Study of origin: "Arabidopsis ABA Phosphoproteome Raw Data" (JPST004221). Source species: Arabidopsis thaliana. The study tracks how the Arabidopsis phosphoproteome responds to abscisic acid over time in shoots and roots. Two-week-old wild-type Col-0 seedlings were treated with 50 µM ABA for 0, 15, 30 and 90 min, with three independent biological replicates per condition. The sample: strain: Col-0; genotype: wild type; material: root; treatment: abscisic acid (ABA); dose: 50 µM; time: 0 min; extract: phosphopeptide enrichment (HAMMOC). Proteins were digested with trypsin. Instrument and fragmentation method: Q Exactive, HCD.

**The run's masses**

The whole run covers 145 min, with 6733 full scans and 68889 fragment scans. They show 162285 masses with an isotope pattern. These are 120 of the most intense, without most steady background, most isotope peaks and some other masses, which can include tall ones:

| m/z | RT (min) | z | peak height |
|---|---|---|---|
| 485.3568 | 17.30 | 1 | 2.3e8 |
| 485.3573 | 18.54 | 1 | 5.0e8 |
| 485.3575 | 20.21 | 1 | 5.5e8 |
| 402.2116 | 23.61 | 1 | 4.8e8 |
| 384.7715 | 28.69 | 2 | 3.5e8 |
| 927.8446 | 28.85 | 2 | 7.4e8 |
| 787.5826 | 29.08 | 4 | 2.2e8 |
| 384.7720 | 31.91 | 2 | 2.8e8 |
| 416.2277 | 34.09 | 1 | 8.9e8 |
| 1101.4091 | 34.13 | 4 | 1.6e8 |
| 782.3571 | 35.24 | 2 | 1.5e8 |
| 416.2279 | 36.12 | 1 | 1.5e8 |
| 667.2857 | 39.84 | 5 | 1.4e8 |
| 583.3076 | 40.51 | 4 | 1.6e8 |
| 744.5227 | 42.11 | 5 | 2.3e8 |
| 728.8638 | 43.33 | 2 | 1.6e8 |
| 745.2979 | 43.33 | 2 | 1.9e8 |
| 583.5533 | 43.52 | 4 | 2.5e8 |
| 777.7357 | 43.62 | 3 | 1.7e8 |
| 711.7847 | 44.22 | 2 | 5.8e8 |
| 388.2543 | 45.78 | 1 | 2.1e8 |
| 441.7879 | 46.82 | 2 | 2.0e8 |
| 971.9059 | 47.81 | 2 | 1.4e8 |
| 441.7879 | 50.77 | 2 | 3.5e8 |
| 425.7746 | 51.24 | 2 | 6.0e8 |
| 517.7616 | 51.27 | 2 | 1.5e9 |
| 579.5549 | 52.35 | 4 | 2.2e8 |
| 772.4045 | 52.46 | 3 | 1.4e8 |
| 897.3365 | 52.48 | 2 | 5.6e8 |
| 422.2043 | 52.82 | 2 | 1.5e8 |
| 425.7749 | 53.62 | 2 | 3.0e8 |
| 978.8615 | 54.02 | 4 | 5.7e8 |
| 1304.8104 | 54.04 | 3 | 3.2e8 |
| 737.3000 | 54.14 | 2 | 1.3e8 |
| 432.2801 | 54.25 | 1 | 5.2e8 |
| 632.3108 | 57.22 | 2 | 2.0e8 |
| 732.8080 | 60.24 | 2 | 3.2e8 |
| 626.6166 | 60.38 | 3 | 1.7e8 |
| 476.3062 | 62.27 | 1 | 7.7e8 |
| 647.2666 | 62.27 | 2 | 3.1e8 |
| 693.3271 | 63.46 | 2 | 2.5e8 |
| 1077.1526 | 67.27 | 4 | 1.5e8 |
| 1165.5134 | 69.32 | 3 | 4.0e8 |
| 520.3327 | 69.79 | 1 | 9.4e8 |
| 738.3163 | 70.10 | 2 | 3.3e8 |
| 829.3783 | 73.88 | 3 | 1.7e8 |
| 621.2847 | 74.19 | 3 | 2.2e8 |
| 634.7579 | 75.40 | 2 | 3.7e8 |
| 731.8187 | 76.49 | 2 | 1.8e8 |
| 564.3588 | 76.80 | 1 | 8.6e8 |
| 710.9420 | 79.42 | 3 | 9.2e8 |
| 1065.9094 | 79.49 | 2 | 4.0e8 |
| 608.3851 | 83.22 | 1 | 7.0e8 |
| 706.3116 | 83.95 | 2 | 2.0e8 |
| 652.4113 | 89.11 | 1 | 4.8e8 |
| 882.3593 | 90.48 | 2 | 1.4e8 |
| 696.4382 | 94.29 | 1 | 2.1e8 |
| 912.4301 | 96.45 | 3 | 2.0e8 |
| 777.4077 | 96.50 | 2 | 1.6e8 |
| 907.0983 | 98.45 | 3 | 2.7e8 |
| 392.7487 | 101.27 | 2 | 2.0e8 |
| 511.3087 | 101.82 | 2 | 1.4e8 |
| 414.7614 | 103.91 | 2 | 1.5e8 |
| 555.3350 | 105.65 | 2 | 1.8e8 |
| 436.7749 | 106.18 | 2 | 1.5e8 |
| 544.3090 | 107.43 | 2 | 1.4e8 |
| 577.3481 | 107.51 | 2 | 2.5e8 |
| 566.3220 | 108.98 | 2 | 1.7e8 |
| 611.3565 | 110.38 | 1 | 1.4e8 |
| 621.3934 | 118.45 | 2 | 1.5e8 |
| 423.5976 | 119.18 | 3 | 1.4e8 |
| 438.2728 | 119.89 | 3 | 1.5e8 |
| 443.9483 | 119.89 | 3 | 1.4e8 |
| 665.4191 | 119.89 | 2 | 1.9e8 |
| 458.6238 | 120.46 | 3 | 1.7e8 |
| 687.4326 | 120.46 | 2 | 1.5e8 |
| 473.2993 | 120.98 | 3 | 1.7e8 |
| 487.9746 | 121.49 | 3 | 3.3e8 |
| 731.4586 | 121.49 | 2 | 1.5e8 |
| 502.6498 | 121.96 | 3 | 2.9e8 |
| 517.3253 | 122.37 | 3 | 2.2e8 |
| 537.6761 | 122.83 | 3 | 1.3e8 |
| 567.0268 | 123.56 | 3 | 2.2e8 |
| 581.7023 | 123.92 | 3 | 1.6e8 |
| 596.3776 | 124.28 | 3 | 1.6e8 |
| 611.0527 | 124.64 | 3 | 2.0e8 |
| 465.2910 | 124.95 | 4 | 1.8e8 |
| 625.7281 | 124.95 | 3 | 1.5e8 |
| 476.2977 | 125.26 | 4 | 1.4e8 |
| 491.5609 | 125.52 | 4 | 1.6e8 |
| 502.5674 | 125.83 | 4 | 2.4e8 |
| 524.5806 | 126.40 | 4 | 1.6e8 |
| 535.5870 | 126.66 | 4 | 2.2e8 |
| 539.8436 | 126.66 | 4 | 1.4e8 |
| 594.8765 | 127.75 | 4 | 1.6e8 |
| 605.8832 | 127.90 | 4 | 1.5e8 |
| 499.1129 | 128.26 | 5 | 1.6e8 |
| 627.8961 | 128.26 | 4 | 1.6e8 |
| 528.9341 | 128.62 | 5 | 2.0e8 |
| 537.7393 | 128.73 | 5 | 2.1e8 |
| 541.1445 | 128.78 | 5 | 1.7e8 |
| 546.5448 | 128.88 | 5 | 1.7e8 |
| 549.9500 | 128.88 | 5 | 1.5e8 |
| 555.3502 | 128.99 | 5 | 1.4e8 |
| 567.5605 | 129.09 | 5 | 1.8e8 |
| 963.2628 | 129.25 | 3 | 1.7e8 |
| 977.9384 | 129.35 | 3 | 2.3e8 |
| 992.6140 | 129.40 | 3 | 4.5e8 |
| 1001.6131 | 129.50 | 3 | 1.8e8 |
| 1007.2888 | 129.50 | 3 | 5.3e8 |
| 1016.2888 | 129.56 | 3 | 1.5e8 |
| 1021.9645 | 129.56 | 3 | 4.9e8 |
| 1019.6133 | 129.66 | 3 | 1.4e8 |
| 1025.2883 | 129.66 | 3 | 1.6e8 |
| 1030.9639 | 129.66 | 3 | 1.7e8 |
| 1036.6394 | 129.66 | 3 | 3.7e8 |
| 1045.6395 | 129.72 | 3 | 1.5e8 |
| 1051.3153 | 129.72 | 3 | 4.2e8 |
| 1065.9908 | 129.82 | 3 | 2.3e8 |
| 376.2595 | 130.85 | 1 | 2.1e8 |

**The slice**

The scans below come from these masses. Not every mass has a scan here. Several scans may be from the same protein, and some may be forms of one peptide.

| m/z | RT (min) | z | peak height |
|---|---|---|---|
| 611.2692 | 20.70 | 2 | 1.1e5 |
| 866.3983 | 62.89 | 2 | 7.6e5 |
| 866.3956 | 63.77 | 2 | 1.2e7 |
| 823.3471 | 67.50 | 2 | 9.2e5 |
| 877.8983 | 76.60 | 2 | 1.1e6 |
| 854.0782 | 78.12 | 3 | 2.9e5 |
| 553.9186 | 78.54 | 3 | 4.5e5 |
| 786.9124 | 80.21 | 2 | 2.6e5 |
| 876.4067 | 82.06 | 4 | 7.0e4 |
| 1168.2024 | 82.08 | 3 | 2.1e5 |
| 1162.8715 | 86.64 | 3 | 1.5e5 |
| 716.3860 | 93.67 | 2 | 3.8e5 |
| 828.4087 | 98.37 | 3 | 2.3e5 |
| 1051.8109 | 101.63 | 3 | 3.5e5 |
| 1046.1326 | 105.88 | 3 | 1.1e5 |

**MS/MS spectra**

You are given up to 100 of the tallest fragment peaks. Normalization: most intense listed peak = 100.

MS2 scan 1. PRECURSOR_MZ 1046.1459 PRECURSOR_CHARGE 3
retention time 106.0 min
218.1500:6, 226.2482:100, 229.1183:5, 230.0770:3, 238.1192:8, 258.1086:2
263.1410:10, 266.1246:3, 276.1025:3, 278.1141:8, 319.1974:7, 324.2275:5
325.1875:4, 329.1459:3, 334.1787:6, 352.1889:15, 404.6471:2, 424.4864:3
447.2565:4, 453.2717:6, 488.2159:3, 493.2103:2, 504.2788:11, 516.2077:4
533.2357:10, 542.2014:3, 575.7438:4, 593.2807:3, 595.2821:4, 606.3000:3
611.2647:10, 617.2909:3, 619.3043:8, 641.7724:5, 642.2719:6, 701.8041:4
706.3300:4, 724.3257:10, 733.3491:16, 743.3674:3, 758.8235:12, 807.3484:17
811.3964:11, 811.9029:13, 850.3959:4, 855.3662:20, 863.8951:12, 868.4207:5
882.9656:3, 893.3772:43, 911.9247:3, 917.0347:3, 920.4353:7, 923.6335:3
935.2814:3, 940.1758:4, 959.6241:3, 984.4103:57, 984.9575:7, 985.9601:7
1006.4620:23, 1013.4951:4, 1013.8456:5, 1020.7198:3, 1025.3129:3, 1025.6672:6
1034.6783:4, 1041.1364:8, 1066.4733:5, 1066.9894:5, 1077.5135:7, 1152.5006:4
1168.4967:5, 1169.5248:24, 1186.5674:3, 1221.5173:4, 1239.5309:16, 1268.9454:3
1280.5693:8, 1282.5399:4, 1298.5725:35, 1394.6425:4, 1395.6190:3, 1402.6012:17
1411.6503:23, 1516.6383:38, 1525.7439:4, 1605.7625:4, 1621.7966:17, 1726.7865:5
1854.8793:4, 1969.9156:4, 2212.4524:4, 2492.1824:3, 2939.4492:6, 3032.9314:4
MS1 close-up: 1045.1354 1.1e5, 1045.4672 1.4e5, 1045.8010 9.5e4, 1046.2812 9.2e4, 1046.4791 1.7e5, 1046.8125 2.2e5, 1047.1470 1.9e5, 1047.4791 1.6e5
Sequences that fit:
1. HQDTLEMEPSAYNPIIEYLC[Carbamidomethyl]NNGQTAK	99%
Protein: Large ribosomal subunit protein mL102 (rPPR5) (At2g37230, Q9ZUU3)
Ions assigned:
y2: 218.1500
b2: 266.1246
y3: 319.1974
int(PII): 324.2275
int(NPI): 325.1875
y4: 447.2565
int(PIIE): 453.2717
y5: 504.2788
int(PSAYN): 533.2357
b10-18^2: 575.7438
b5: 595.2821
b11-18^2: 611.2647
b12^2: 701.8041
b6: 724.3257
b13^2: 758.8235
b14^2: 807.3484
b7: 855.3662
b15^2: 863.8951
b16-17^2: 911.9247
b16^2: 920.4353
b8: 984.4103
b17^2: 984.9575
b10: 1168.4967
b11-18: 1221.5173
b11: 1239.5309
y11-17: 1280.5693
b12: 1402.6012
b13: 1516.6383
b15: 1726.7865

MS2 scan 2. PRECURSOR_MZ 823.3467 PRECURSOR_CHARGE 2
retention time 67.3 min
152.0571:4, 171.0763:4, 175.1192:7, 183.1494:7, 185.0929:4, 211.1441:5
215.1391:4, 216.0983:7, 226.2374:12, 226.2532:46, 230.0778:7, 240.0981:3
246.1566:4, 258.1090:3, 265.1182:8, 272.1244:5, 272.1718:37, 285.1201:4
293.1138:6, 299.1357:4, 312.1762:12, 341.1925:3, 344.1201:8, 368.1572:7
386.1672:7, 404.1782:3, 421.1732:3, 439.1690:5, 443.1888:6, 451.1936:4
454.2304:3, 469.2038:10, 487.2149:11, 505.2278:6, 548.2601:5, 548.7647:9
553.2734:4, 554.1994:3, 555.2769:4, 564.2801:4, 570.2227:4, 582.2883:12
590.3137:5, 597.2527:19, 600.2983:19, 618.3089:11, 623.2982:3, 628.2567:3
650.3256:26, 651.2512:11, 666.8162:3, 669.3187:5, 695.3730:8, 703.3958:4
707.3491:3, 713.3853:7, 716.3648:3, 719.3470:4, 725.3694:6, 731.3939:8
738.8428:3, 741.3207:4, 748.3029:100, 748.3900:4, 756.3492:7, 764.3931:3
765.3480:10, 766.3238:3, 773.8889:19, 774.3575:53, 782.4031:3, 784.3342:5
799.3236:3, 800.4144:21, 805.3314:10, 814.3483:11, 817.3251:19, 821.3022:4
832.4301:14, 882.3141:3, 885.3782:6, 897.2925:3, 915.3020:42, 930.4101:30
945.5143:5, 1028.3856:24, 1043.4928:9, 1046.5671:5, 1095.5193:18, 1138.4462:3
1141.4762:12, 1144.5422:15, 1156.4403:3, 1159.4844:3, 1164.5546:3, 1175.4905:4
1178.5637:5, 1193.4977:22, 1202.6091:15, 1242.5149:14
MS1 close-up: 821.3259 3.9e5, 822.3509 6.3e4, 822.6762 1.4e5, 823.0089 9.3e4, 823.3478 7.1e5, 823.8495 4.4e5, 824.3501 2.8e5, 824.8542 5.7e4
Sequences that fit:
1. AGSSTTLLS[Phospho]PPDS[Phospho]PR	99%
Protein: Serinc-domain containing serine and sphingolipid biosynthesis protein (At1g16180, Q9S9L9)
Ions assigned:
y1: 175.1192
int(TL): 215.1391
b3: 216.0983
y2: 272.1718
b4-18: 285.1201
y3-98: 341.1925
b5-18: 386.1672
b5: 404.1782
y3: 439.1690
b6-18: 487.2149
b6: 505.2278
y5-98: 553.2734
y4: 554.1994
a7: 590.3137
b7-18: 600.2983
b7: 618.3089
y11-98^2: 623.2982
y6-98: 650.3256
y5: 651.2512
y12-98^2: 666.8162
a8: 703.3958
b8-18: 713.3853
b8: 731.3939
y14-98^2: 738.8428
y6: 748.3029
prec-98^2: 774.3575
b9-98: 800.4144
prec-18^2: 814.3483
y7-98: 817.3251
y7-18: 897.2925
y7: 915.3020
y8-98: 930.4101
y8: 1028.3856
y9-98: 1043.4928
y9: 1141.4762
y10-98: 1144.5422
y10: 1242.5149

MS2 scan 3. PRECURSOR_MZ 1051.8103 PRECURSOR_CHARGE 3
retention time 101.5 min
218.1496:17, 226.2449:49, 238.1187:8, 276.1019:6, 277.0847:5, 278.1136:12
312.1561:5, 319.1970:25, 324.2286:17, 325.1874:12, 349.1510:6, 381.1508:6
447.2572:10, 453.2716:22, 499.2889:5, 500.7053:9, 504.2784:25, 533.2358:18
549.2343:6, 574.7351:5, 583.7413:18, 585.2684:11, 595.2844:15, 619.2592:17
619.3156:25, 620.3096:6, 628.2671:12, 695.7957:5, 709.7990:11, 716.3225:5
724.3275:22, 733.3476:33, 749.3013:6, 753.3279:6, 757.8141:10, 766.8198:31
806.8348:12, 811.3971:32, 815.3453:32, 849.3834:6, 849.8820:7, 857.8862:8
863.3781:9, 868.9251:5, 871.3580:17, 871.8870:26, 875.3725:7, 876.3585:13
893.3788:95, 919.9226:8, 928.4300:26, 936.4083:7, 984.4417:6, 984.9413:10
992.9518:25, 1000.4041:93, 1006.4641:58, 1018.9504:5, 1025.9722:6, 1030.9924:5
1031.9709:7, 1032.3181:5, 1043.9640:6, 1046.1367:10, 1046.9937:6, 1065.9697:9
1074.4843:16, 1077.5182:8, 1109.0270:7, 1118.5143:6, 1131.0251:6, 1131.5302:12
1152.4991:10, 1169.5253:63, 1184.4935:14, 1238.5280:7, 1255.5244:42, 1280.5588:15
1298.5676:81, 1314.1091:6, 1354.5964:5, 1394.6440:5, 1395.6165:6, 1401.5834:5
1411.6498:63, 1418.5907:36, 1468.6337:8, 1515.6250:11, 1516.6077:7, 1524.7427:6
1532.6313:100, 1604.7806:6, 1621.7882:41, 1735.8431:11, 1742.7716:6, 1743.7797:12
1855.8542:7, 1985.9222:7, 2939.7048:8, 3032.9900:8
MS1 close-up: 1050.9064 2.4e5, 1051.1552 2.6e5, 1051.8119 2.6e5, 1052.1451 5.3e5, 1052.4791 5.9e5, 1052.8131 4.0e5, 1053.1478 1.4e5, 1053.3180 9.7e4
Compared with scan 1, the neutral mass is about 16.99 Da heavier. Recurring here: scan 1's b5, b6, y2, y3, y4 and y5.
Sequences that fit:
1. HQDTLEM[Oxidation]EPSAYNPIIEYLC[Carbamidomethyl]NN[Deamidated]GQTAK	98%
Protein: Large ribosomal subunit protein mL102 (rPPR5) (At2g37230, Q9ZUU3)
Ions assigned:
y2: 218.1496
int(EM[Oxidation]): 277.0847
int(YN): 278.1136
y3: 319.1970
int(PII): 324.2286
int(NPI): 325.1874
int(AYN): 349.1510
b3: 381.1508
y4: 447.2572
int(PIIE): 453.2716
b8^2: 500.7053
y5: 504.2784
int(PSAYN): 533.2358
b9^2: 549.2343
b10-18^2: 583.7413
y10^2: 585.2684
b5: 595.2844
b11-18^2: 619.2592
b11^2: 628.2671
b12^2: 709.7990
y7-17: 716.3225
b6: 724.3275
y7: 733.3476
b13-18^2: 757.8141
b13^2: 766.8198
b14-17^2: 806.8348
y14^2: 811.3971
b14^2: 815.3453
b15-17^2: 863.3781
b7: 871.3580
b15^2: 871.8870
y8-18: 875.3725
y8-17: 876.3585
y8: 893.3788
b16-17^2: 919.9226
b16^2: 928.4300
b8-64: 936.4083
b17-17^2: 984.4417
b17-17^2 isotope: 984.9413
b17^2: 992.9518
b8: 1000.4041
y9: 1006.4641
prec-17^3: 1046.1367
b18-17^2: 1065.9697
b18^2: 1074.4843
y19^2: 1077.5182
b19^2: 1131.0251
b19^2 isotope: 1131.5302
y10-17: 1152.4991
y10: 1169.5253
b10: 1184.4935
b11: 1255.5244
y11-18: 1280.5588
y11: 1298.5676
b12-64: 1354.5964
y12: 1411.6498
b12: 1418.5907
b25^2: 1468.6337
y13: 1524.7427
b13: 1532.6313
y14: 1621.7882
y15: 1735.8431
b15: 1742.7716
b15 isotope: 1743.7797
b16: 1855.8542

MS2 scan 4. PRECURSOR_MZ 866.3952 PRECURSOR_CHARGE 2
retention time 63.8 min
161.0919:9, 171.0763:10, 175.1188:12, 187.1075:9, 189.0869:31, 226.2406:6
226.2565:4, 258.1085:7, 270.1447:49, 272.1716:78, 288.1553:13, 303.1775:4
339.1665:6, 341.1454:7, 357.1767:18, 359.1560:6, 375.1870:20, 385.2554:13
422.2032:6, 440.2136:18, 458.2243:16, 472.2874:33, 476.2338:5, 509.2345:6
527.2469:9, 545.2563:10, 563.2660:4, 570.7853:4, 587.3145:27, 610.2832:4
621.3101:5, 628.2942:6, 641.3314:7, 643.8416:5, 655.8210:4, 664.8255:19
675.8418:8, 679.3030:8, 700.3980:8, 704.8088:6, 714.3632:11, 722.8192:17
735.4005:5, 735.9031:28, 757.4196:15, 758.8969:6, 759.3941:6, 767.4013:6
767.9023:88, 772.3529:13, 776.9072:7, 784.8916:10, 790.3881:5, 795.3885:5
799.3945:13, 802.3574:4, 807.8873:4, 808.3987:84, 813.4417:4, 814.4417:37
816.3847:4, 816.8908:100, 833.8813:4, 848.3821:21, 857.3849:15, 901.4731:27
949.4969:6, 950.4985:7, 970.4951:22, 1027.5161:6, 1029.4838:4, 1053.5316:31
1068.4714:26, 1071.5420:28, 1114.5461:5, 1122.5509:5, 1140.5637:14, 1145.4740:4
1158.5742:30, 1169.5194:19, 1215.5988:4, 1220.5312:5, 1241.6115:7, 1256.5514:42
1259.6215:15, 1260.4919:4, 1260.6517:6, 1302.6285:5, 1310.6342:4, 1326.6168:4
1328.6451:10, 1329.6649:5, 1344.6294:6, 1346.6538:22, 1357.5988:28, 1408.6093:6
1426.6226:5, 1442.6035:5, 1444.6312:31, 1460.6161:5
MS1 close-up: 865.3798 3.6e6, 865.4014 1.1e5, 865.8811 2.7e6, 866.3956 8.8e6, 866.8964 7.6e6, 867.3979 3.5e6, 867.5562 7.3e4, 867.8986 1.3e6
Sequences that fit:
1. TSVSTSTS[Phospho]SGGLDSLPR	98%
Protein: Protein MOR1 (MOR1, Q94FN2)
Ions assigned:
a2: 161.0919
b2-18: 171.0763
y1: 175.1188
int(SV): 187.1075
b2: 189.0869
b3-18: 270.1447
y2: 272.1716
b3: 288.1553
b4-18: 357.1767
b4: 375.1870
y3: 385.2554
b5-18: 458.2243
y4: 472.2874
b5: 476.2338
b6-18: 545.2563
b6: 563.2660
y5: 587.3145
y13^2: 679.3030
y6: 700.3980
y14^2: 722.8192
y7: 757.4196
y15^2: 772.3529
y8: 814.4417
prec-18^2: 857.3849
y9: 901.4731
y10-98: 970.4951
y10: 1068.4714
y11-98: 1071.5420
b12: 1145.4740
y12-98: 1158.5742
y11: 1169.5194
y12: 1256.5514
y13-98: 1259.6215
b13: 1260.4919
y14-98: 1346.6538
y13: 1357.5988
y14-18: 1426.6226
b15-18: 1442.6035
y14: 1444.6312
b15: 1460.6161

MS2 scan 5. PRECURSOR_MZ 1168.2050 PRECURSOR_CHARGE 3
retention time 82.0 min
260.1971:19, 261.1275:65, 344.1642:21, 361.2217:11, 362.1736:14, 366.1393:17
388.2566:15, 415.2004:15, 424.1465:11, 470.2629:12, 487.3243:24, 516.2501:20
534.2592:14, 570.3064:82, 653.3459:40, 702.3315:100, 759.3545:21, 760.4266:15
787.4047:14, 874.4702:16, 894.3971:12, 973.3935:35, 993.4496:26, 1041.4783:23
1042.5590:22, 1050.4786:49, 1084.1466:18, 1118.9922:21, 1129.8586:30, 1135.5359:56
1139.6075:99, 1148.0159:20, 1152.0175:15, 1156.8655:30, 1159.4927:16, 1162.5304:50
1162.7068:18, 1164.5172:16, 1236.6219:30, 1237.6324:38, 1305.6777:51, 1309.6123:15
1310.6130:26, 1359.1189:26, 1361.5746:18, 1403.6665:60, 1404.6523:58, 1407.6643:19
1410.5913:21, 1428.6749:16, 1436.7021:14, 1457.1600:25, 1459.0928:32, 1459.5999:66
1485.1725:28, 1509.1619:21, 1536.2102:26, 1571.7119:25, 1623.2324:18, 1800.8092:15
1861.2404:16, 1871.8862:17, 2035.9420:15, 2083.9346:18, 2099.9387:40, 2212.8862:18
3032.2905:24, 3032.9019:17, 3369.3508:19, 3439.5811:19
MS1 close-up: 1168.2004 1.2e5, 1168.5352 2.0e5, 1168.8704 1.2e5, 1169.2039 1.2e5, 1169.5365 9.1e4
Sequences that fit:
1. M[Oxidation]LTATGPVGQTHWTDSTANNPS[Phospho]PPANSADVQLK	99%
Protein: Protein MOR1 (MOR1, Q94FN2)
Ions assigned:
y2: 260.1971
b2: 261.1275
b3-18: 344.1642
b3: 362.1736
y3: 388.2566
b4-18: 415.2004
b5-64: 470.2629
y4: 487.3243
b5-18: 516.2501
b5: 534.2592
y11^2: 570.3064
y13-98^2: 653.3459
y13^2: 702.3315
y14^2: 759.3545
y7: 760.4266
b8: 787.4047
y8: 874.4702
b19^2: 993.4496
b20-18^2: 1041.4783
y10: 1042.5590
b20^2: 1050.4786
prec-98^3: 1135.5359
y11: 1139.6075
prec-17^3: 1162.5304
y13-98: 1305.6777
y25-98^2: 1309.6123
y13: 1403.6665
y27-98^2: 1407.6643
y28^2: 1485.1725
b17: 1800.8092
b18: 1871.8862
b20-64: 2035.9420
b20: 2099.9387

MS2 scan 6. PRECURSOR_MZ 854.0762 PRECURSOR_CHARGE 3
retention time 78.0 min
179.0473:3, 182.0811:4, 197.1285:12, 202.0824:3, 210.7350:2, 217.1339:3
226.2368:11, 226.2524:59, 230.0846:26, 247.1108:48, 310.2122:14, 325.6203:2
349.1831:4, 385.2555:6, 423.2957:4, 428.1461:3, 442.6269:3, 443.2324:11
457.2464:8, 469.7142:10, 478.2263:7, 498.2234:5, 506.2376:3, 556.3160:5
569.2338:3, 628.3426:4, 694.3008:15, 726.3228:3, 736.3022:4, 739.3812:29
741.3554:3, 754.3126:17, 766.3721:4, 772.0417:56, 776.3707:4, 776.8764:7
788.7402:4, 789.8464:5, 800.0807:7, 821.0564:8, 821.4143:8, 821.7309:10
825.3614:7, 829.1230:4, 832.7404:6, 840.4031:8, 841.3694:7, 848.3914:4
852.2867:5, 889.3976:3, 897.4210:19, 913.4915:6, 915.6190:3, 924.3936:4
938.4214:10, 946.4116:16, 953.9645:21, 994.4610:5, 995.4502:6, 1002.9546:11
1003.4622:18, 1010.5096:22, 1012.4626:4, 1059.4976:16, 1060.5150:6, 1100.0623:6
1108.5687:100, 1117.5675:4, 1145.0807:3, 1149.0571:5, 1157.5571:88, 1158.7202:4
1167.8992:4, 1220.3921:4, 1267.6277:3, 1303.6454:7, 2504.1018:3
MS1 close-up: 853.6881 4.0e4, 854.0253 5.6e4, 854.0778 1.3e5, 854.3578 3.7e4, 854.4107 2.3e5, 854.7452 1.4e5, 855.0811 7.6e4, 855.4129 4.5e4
Sequences that fit:
1. VM[Oxidation]PVILNQASTTYDERPLS[Phospho]SSR	80%
Protein: Katanin p80 WD40 repeat-containing subunit B1 homolog KTN80.2 (KTN80.2, F4HTH8), if the peptide is right
Ions assigned:
int(PV): 197.1285
b2: 247.1108
int(PVI): 310.2122
y3: 349.1831
int(PVIL): 423.2957
b4: 443.2324
y8-98^2: 457.2464
y8^2: 506.2376
b5: 556.3160
y6-98: 628.3426
y6: 726.3228
y20^3: 772.0417
y14-98^2: 776.3707
y14-98^2 isotope: 776.8764
y13^2: 789.8464
y21^3: 821.0564
prec-98^3: 821.4143
y14^2: 825.3614
prec-64^3: 832.7404
y15-98^2: 840.4031
y15^2: 889.3976
y16-98^2: 897.4210
y8-98: 913.4915
y16^2: 946.4116
y17-98^2: 953.9645
y17^2: 1002.9546
y17^2 isotope: 1003.4622
y18-98^2: 1010.5096
y18^2: 1059.4976
y20-98^2: 1108.5687
y20^2: 1157.5571

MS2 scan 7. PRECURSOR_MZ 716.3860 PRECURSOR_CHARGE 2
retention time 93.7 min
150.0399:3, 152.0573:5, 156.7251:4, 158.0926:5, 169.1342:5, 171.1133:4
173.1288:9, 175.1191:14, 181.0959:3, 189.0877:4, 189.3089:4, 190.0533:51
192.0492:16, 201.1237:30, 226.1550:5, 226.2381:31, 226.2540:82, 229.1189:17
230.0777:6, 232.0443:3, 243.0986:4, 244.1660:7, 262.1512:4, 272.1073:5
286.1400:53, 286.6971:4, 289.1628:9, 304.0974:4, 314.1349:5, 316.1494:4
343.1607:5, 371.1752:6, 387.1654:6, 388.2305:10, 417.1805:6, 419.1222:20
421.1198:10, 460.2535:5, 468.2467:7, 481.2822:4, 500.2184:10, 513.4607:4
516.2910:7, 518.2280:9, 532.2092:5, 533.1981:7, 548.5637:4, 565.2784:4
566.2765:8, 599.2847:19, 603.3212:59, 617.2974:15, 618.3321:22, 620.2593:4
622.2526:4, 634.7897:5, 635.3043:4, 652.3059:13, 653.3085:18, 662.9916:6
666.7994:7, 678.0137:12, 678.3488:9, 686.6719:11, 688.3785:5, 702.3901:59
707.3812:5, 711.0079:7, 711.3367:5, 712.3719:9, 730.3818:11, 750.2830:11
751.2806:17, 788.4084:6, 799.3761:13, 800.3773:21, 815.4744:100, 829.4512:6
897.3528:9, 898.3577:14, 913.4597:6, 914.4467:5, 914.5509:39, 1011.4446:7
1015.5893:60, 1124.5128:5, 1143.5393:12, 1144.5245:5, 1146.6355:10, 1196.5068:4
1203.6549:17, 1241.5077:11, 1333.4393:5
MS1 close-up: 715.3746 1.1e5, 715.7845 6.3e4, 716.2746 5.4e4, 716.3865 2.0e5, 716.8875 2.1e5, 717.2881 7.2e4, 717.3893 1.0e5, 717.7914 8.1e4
Sequences that fit:
1. DLGMTVLVSQVNR	99%
Protein: Threonine synthase 1, chloroplastic (TS1, Q9S7B5)
Ions assigned:
y1-17: 158.0926
int(LG): 171.1133
y1: 175.1191
a2: 201.1237
b2: 229.1189
b3: 286.1400
y2: 289.1628
y3: 388.2305
b4: 417.1805
b5-18: 500.2184
y4: 516.2910
b5: 518.2280
b6-18: 599.2847
y5: 603.3212
b6: 617.2974
y6: 702.3901
prec-18^2: 707.3812
b7-18: 712.3719
b7: 730.3818
y7: 815.4744
b8: 829.4512
y8: 914.5509
y9: 1015.5893
y10: 1146.6355
y11: 1203.6549

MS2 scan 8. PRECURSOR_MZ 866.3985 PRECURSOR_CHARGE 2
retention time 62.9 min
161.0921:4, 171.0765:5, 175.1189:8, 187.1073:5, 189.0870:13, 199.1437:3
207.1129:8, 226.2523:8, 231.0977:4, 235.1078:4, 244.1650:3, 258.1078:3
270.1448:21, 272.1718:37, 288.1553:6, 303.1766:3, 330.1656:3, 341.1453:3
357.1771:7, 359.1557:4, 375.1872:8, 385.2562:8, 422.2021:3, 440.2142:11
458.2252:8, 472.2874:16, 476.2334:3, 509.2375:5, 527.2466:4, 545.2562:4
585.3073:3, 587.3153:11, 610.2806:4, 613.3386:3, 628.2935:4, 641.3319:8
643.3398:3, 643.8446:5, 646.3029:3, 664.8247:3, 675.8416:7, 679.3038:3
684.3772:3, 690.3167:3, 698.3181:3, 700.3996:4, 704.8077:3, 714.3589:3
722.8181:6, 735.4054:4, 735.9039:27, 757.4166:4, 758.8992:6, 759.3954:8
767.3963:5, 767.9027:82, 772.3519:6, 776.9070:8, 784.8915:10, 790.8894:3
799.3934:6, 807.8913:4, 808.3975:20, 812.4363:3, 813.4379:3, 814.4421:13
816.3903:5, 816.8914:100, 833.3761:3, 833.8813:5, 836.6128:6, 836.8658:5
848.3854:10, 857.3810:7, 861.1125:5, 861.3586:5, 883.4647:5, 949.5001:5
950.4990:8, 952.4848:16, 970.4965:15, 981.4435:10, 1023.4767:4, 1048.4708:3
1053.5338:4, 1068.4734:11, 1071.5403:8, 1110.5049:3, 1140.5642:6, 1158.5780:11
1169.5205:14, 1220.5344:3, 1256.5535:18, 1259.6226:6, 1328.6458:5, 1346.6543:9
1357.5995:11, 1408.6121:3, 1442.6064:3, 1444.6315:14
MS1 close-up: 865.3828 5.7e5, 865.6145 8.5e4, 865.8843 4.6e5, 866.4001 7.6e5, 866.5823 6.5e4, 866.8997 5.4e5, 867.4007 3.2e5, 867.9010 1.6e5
Same precursor as scan 4. A modification may sit on another residue here, which would move the fragments between the two sites. Shared peaks include that scan's y10, y11, y12, y13, y13^2, y14, y14^2 and y15^2.
Sequences that fit:
1. TSVSTSTSS[Phospho]GGLDSLPR	98%
Protein: Protein MOR1 (MOR1, Q94FN2)
Ions assigned:
a2: 161.0921
b2-18: 171.0765
y1: 175.1189
b2: 189.0870
b3-18: 270.1448
y2: 272.1718
b3: 288.1553
b4-18: 357.1771
b4: 375.1872
y3: 385.2562
b5-18: 458.2252
y4: 472.2874
b5: 476.2334
b6-18: 545.2562
y5: 587.3153
b7-18: 646.3029
y13^2: 679.3038
y6: 700.3996
y14^2: 722.8181
y7: 757.4166
y15^2: 772.3519
y8: 814.4421
prec-18^2: 857.3810
y9-98: 883.4647
y10-98: 970.4965
y9: 981.4435
y10: 1068.4734
y11-98: 1071.5403
y12-98: 1158.5780
y11: 1169.5205
y12: 1256.5535
y13-98: 1259.6226
y14-98: 1346.6543
y13: 1357.5995
b15-18: 1442.6064
y14: 1444.6315

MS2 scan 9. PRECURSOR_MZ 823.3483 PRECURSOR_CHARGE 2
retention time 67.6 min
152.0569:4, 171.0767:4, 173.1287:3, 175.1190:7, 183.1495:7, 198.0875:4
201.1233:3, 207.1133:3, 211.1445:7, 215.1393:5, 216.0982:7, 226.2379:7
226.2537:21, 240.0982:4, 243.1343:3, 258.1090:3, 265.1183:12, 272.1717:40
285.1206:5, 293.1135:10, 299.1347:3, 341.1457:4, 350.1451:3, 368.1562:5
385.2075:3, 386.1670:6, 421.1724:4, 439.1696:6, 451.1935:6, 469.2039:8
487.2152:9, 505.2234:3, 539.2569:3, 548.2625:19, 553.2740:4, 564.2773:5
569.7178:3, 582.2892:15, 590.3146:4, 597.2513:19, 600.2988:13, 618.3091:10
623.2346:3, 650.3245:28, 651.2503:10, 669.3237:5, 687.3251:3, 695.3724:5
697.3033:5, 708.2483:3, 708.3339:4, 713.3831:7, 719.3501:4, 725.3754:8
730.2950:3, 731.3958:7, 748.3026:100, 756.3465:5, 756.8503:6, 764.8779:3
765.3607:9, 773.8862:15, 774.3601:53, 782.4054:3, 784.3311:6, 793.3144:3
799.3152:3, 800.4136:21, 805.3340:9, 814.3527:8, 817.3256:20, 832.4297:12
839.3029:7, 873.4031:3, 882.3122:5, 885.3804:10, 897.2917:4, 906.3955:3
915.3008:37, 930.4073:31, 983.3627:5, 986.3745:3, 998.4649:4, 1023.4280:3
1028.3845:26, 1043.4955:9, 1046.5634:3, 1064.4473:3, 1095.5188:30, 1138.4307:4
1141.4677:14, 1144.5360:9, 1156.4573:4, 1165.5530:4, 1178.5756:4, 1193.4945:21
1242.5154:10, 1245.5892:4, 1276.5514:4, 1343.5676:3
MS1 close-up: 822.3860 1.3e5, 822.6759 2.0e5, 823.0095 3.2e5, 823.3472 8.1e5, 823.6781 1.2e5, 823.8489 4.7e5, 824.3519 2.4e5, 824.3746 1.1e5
Same precursor as scan 2 and at about the same time. Shared peaks include scan 2's y2, y3, y5, y6, y7, y8, y9 and y10.
Sequences that fit:
1. AGSSTTLLS[Phospho]PPDS[Phospho]PR	99%
Protein: Serinc-domain containing serine and sphingolipid biosynthesis protein (At1g16180, Q9S9L9)
Ions assigned:
y1: 175.1190
b3-18: 198.0875
int(TL): 215.1393
b3: 216.0982
y2: 272.1717
b4-18: 285.1206
b5-18: 386.1670
y3: 439.1696
b6-18: 487.2152
b6: 505.2234
y5-98: 553.2740
a7: 590.3146
b7-18: 600.2988
b7: 618.3091
y6-98: 650.3245
y5: 651.2503
b8-18: 713.3831
y6-18: 730.2950
b8: 731.3958
y6: 748.3026
prec-98^2: 774.3601
b9-98: 800.4136
y7-98: 817.3256
y7-18: 897.2917
y7: 915.3008
y8-98: 930.4073
y8: 1028.3845
y9-98: 1043.4955
y9: 1141.4677
y10-98: 1144.5360
y10: 1242.5154
y11-98: 1245.5892
b13-98: 1276.5514
y11: 1343.5676

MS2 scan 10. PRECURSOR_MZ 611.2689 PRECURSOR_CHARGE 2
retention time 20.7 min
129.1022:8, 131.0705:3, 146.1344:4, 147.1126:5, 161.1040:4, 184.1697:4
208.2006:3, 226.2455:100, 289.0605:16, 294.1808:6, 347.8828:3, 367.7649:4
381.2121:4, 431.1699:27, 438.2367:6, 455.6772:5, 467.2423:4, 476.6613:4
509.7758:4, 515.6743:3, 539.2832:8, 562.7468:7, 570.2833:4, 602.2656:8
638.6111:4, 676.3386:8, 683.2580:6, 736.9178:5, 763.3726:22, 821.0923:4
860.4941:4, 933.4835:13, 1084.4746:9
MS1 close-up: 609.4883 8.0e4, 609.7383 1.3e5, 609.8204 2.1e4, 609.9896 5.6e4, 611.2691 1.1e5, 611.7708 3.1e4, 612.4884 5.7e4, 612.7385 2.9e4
Sequences that fit:
1. HC[Trioxidation]GISHTGSFK	90%
Protein: Threonine synthase 1, chloroplastic (TS1, Q9S7B5) (or a close relative)
Ions assigned:
y1-18: 129.1022
y1: 147.1126
b2: 289.0605
y2: 294.1808
y3: 381.2121
y4: 438.2367
b9-18^2: 455.6772
y9^2: 467.2423
y5: 539.2832
prec-18^2: 602.2656
y6: 676.3386
b6: 683.2580
y7: 763.3726
y9: 933.4835
y10: 1084.4746

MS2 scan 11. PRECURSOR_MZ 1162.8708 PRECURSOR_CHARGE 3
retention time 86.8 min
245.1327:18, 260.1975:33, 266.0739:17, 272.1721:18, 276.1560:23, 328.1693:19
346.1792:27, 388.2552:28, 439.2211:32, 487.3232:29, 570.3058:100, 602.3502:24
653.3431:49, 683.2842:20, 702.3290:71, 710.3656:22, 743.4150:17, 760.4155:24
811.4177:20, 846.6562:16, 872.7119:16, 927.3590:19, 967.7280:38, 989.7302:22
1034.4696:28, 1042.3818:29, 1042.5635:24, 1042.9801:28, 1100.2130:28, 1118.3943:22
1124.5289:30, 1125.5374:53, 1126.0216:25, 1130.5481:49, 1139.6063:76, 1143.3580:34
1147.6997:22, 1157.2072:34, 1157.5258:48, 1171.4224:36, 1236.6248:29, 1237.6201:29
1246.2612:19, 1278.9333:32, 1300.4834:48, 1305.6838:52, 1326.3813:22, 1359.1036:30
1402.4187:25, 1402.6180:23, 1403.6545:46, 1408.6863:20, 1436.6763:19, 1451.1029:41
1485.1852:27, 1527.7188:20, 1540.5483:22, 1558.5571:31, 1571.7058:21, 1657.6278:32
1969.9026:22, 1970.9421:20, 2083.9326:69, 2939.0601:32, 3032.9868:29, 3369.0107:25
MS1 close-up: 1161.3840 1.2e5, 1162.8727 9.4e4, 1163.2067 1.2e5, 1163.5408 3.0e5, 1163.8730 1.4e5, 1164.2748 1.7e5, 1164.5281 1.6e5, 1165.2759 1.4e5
Relative to scan 5, the neutral mass is about 16.00 Da lighter. Shared peaks include scan 5's y4, y7, y10, y11, y11^2, y13, y13^2 and y28^2. Shifted by that mass: scan 5's b2 to 245.1327, b3 to 346.1792, b20 to 2083.9326.
Sequences that fit:
1. MLTATGPVGQTHWTDSTANNPS[Phospho]PPANSADVQLK	90%
Protein: Protein MOR1 (MOR1, Q94FN2)
Ions assigned:
b2: 245.1327
y2: 260.1975
b3-18: 328.1693
b3: 346.1792
y3: 388.2552
y4: 487.3232
y11^2: 570.3058
y5: 602.3502
y13-98^2: 653.3431
y13^2: 702.3290
y14-98^2: 710.3656
y7: 760.4155
y10: 1042.5635
y11: 1139.6063
prec-17^3: 1157.2072
y13-98: 1305.6838
y13: 1403.6545
y28^2: 1485.1852
b19: 1969.9026
b20: 2083.9326

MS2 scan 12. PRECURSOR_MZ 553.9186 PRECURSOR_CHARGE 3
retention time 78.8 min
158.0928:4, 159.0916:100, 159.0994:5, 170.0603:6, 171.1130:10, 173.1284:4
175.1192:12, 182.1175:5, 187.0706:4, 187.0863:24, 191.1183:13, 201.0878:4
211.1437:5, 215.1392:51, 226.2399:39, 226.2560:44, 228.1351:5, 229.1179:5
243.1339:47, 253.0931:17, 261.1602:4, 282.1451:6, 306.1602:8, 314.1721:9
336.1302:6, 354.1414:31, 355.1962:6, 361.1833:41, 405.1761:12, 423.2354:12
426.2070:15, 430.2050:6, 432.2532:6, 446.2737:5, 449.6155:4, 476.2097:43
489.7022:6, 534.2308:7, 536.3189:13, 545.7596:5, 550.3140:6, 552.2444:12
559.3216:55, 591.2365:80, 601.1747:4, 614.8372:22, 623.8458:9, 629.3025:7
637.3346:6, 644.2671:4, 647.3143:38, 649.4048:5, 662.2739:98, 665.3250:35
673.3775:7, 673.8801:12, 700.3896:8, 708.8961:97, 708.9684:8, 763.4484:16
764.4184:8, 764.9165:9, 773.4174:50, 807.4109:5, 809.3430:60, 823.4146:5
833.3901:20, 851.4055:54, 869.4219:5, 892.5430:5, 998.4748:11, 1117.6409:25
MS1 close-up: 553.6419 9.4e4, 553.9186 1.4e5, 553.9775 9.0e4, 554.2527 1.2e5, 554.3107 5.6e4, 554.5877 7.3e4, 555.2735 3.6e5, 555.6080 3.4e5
Sequences that fit:
1. DHTPTLWFADN[Deamidated]GER	99%
Protein: Eukaryotic translation initiation factor 3 subunit I (TIF3I1, Q38884)
Ions assigned:
y1-17: 158.0928
imm W: 159.0916
y1: 175.1192
int(AD): 187.0706
int(TL): 215.1392
b2: 253.0931
b3-18: 336.1302
b3: 354.1414
y3: 361.1833
y7^2: 405.1761
b7^2: 426.2070
y4: 476.2097
y8-17^2: 489.7022
b5-18: 534.2308
b5: 552.2444
y5: 591.2365
a6: 637.3346
y6-18: 644.2671
b6-18: 647.3143
y6: 662.2739
b6: 665.3250
y7: 809.3430
a7: 823.4146
b7-18: 833.3901
b7: 851.4055
b8: 998.4748

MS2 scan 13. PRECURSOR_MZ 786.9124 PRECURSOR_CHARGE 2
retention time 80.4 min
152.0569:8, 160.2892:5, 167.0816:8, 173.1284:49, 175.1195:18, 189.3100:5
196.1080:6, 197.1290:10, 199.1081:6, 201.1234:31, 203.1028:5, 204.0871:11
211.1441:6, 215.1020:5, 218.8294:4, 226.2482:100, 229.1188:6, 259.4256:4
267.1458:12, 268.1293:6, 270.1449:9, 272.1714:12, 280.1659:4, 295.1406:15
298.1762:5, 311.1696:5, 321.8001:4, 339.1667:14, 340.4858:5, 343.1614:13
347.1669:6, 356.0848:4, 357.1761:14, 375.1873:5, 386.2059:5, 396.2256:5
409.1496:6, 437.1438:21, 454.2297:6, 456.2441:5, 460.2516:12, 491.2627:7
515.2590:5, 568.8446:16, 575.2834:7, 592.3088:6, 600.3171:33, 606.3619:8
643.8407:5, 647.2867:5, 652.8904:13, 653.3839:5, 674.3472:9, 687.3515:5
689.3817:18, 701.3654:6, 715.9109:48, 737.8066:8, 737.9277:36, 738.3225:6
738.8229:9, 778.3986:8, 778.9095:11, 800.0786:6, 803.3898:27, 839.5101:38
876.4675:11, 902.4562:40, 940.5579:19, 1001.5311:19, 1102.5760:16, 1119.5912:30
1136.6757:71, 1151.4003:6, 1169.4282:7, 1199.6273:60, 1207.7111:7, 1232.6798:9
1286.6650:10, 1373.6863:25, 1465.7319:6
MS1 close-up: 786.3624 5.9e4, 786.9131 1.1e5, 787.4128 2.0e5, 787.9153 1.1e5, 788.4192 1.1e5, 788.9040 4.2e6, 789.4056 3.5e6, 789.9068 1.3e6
Sequences that fit:
1. TS[Phospho]PAPVTPVILNQR	80%
2. T[Phospho]SPAPVTPVILNQR	10%
Too few site-determining ions to place the modification firmly.
Protein: Katanin p80 WD40 repeat-containing subunit B1 homolog KTN80.2 (KTN80.2, F4HTH8)
Ions assigned (top candidate):
y1: 175.1195
b3-98: 268.1293
int(PVT-18): 280.1659
int(PVT): 298.1762
b4-98: 339.1667
a4: 409.1496
b4: 437.1438
y10^2: 568.8446
y12^2: 652.8904
prec-98^2: 737.9277
prec-17^2: 778.3986
y7: 839.5101
y8: 940.5579
y10: 1136.6757
y11: 1207.7111

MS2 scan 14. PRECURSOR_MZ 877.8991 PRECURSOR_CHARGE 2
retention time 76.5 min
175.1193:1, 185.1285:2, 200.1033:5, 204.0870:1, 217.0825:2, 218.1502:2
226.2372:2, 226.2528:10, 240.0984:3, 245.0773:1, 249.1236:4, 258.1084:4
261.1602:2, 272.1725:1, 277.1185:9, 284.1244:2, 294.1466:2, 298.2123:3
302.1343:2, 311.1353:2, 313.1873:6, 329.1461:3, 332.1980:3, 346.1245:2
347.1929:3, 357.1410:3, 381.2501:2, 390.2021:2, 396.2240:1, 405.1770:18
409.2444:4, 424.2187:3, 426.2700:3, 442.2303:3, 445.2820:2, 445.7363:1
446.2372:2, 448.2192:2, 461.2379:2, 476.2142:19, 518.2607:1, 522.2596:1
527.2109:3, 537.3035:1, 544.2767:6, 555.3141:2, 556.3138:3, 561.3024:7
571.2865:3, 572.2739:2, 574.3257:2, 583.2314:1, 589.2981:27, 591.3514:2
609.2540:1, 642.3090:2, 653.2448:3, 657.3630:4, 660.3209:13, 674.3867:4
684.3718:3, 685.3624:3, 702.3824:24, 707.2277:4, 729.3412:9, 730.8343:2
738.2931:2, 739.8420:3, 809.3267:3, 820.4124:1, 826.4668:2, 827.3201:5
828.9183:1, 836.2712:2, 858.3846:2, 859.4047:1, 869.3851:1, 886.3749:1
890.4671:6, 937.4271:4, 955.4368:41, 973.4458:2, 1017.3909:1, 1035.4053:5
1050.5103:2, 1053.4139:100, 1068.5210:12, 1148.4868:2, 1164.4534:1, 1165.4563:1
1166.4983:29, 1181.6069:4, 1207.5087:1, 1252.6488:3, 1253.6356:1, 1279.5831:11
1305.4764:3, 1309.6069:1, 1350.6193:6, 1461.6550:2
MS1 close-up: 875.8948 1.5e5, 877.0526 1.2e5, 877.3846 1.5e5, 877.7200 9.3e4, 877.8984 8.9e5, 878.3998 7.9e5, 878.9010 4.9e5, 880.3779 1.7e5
Sequences that fit:
1. FEQALLPES[Phospho]PTDEAK	99%
Protein: Katanin p80 WD40 repeat-containing subunit B1 homolog KTN80.2 (KTN80.2, F4HTH8)
Ions assigned:
int(AL): 185.1285
int(QA): 200.1033
int(TD): 217.0825
y2: 218.1502
int(EQ-18): 240.0984
int(DE): 245.0773
a2: 249.1236
int(EQ): 258.1084
b2: 277.1185
int(ALL): 298.2123
int(EQA-18): 311.1353
int(QAL): 313.1873
int(EQA): 329.1461
int(TDE): 346.1245
y3: 347.1929
b3: 405.1770
int(QALL): 426.2700
int(EQAL): 442.2303
a4: 448.2192
b4: 476.2142
y9^2: 527.2109
a5: 561.3024
b5-18: 571.2865
b5-17: 572.2739
b5: 589.2981
y6-18: 642.3090
y6: 660.3209
a6: 674.3867
b6-18: 684.3718
b6-17: 685.3624
b6: 702.3824
int(PES[Phospho]PTD): 707.2277
y7-98: 729.3412
y13-18^2: 730.8343
y13^2: 739.8420
y7: 827.3201
y8-98: 858.3846
prec-17^2: 869.3851
y9-98: 955.4368
y9-18: 1035.4053
y9: 1053.4139
y10-98: 1068.5210
y10-18: 1148.4868
y10: 1166.4983
y11-98: 1181.6069
y12-98: 1252.6488
y11: 1279.5831
y12: 1350.6193
y13-17: 1461.6550

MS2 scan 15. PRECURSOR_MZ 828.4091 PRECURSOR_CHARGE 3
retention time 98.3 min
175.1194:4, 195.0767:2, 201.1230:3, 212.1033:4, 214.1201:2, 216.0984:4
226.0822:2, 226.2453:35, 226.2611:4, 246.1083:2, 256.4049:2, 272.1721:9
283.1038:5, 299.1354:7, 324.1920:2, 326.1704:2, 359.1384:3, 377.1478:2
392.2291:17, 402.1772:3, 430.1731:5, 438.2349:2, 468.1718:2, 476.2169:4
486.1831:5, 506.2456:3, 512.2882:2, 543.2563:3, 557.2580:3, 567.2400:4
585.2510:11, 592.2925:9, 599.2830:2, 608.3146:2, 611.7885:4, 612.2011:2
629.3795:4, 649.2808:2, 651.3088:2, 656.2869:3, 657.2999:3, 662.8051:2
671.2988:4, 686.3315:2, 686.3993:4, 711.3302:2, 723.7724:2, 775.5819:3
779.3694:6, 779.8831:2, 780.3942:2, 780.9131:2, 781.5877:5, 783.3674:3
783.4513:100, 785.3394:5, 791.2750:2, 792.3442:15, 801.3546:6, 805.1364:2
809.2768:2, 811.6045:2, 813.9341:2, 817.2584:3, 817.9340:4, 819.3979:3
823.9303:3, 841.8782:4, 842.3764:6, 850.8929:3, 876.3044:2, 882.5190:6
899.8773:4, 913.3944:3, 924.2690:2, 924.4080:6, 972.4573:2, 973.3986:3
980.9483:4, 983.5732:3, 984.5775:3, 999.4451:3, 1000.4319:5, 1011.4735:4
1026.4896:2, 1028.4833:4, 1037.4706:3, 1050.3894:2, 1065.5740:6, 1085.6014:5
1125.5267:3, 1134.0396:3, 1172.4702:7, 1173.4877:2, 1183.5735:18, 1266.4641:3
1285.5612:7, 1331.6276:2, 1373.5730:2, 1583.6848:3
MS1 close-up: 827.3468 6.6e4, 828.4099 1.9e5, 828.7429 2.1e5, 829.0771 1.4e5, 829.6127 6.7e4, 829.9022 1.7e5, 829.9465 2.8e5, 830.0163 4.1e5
Sequences that fit:
1. DSGPEVAEQSGDISQTVPGPLFPR	99%
Protein: Protein MOR1 (MOR1, Q94FN2)
Ions assigned:
y1: 175.1194
y2: 272.1721
int(PEV): 326.1704
y7^2: 392.2291
b5-18: 468.1718
b5: 486.1831
int(PGPLF): 512.2882
a6: 557.2580
b6-18: 567.2400
b6: 585.2510
y5: 629.3795
b7: 656.2869
y6: 686.3993
y7: 783.4513
b8: 785.3394
y8: 882.5190
b9: 913.3944
y9: 983.5732
y9 isotope: 984.5775
b10: 1000.4319
b12: 1172.4702
b13: 1285.5612
b16-18: 1583.6848

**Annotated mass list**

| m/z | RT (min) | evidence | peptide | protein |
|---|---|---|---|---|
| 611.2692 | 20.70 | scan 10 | HC[Trioxidation]GISHTGSFK | TS1 (or a close relative) |
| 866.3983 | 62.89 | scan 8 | TSVSTSTSS[Phospho]GGLDSLPR | MOR1 |
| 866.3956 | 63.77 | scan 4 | TSVSTSTS[Phospho]SGGLDSLPR | MOR1 |
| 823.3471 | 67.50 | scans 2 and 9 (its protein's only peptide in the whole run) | AGSSTTLLS[Phospho]PPDS[Phospho]PR | Serinc-domain containing serine and sphingolipid biosynthesis protein (Q9S9L9) (rests on one peptide) |
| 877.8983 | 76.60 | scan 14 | FEQALLPES[Phospho]PTDEAK | KTN80.2 |
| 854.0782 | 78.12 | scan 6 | VM[Oxidation]PVILNQASTTYDERPLS[Phospho]SSR (uncertain) | KTN80.2, if the peptide is right |
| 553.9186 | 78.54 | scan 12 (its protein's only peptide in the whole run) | DHTPTLWFADN[Deamidated]GER | TIF3I1 (rests on one peptide) |
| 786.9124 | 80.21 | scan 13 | TS[Phospho]PAPVTPVILNQR (site uncertain) | KTN80.2 |
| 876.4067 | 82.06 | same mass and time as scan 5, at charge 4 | M[Oxidation]LTATGPVGQTHWTDSTANNPS[Phospho]PPANSADVQLK | MOR1 |
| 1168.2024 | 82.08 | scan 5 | M[Oxidation]LTATGPVGQTHWTDSTANNPS[Phospho]PPANSADVQLK | MOR1 |
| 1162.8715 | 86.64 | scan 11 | MLTATGPVGQTHWTDSTANNPS[Phospho]PPANSADVQLK | MOR1 |
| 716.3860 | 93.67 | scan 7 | DLGMTVLVSQVNR | TS1 |
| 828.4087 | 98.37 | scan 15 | DSGPEVAEQSGDISQTVPGPLFPR | MOR1 |
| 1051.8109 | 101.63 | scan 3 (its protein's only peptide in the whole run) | HQDTLEM[Oxidation]EPSAYNPIIEYLC[Carbamidomethyl]NN[Deamidated]GQTAK | At2g37230 (rests on one peptide) |
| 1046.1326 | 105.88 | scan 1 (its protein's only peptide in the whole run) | HQDTLEMEPSAYNPIIEYLC[Carbamidomethyl]NNGQTAK | At2g37230 (rests on one peptide) |

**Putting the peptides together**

- Scans 4, 5, 8, 11 and 15: 3 peptides of Protein MOR1 (MOR1, Q94FN2). These scans cover residues 831-847, 1414-1437 and 1744-1776 of its 1978 residues.
- Scans 7 and 10: 2 peptides of Threonine synthase 1, chloroplastic (TS1, Q9S7B5). These scans cover residues 193-216 of its 526 residues. 1 of the peptides could also come from a close relative.
- Scans 13 and 14: 2 peptides of Katanin p80 WD40 repeat-containing subunit B1 homolog KTN80.2 (KTN80.2, F4HTH8). These scans cover residues 484-498 and 841-854 of its 1181 residues. Scan 6 may belong here too.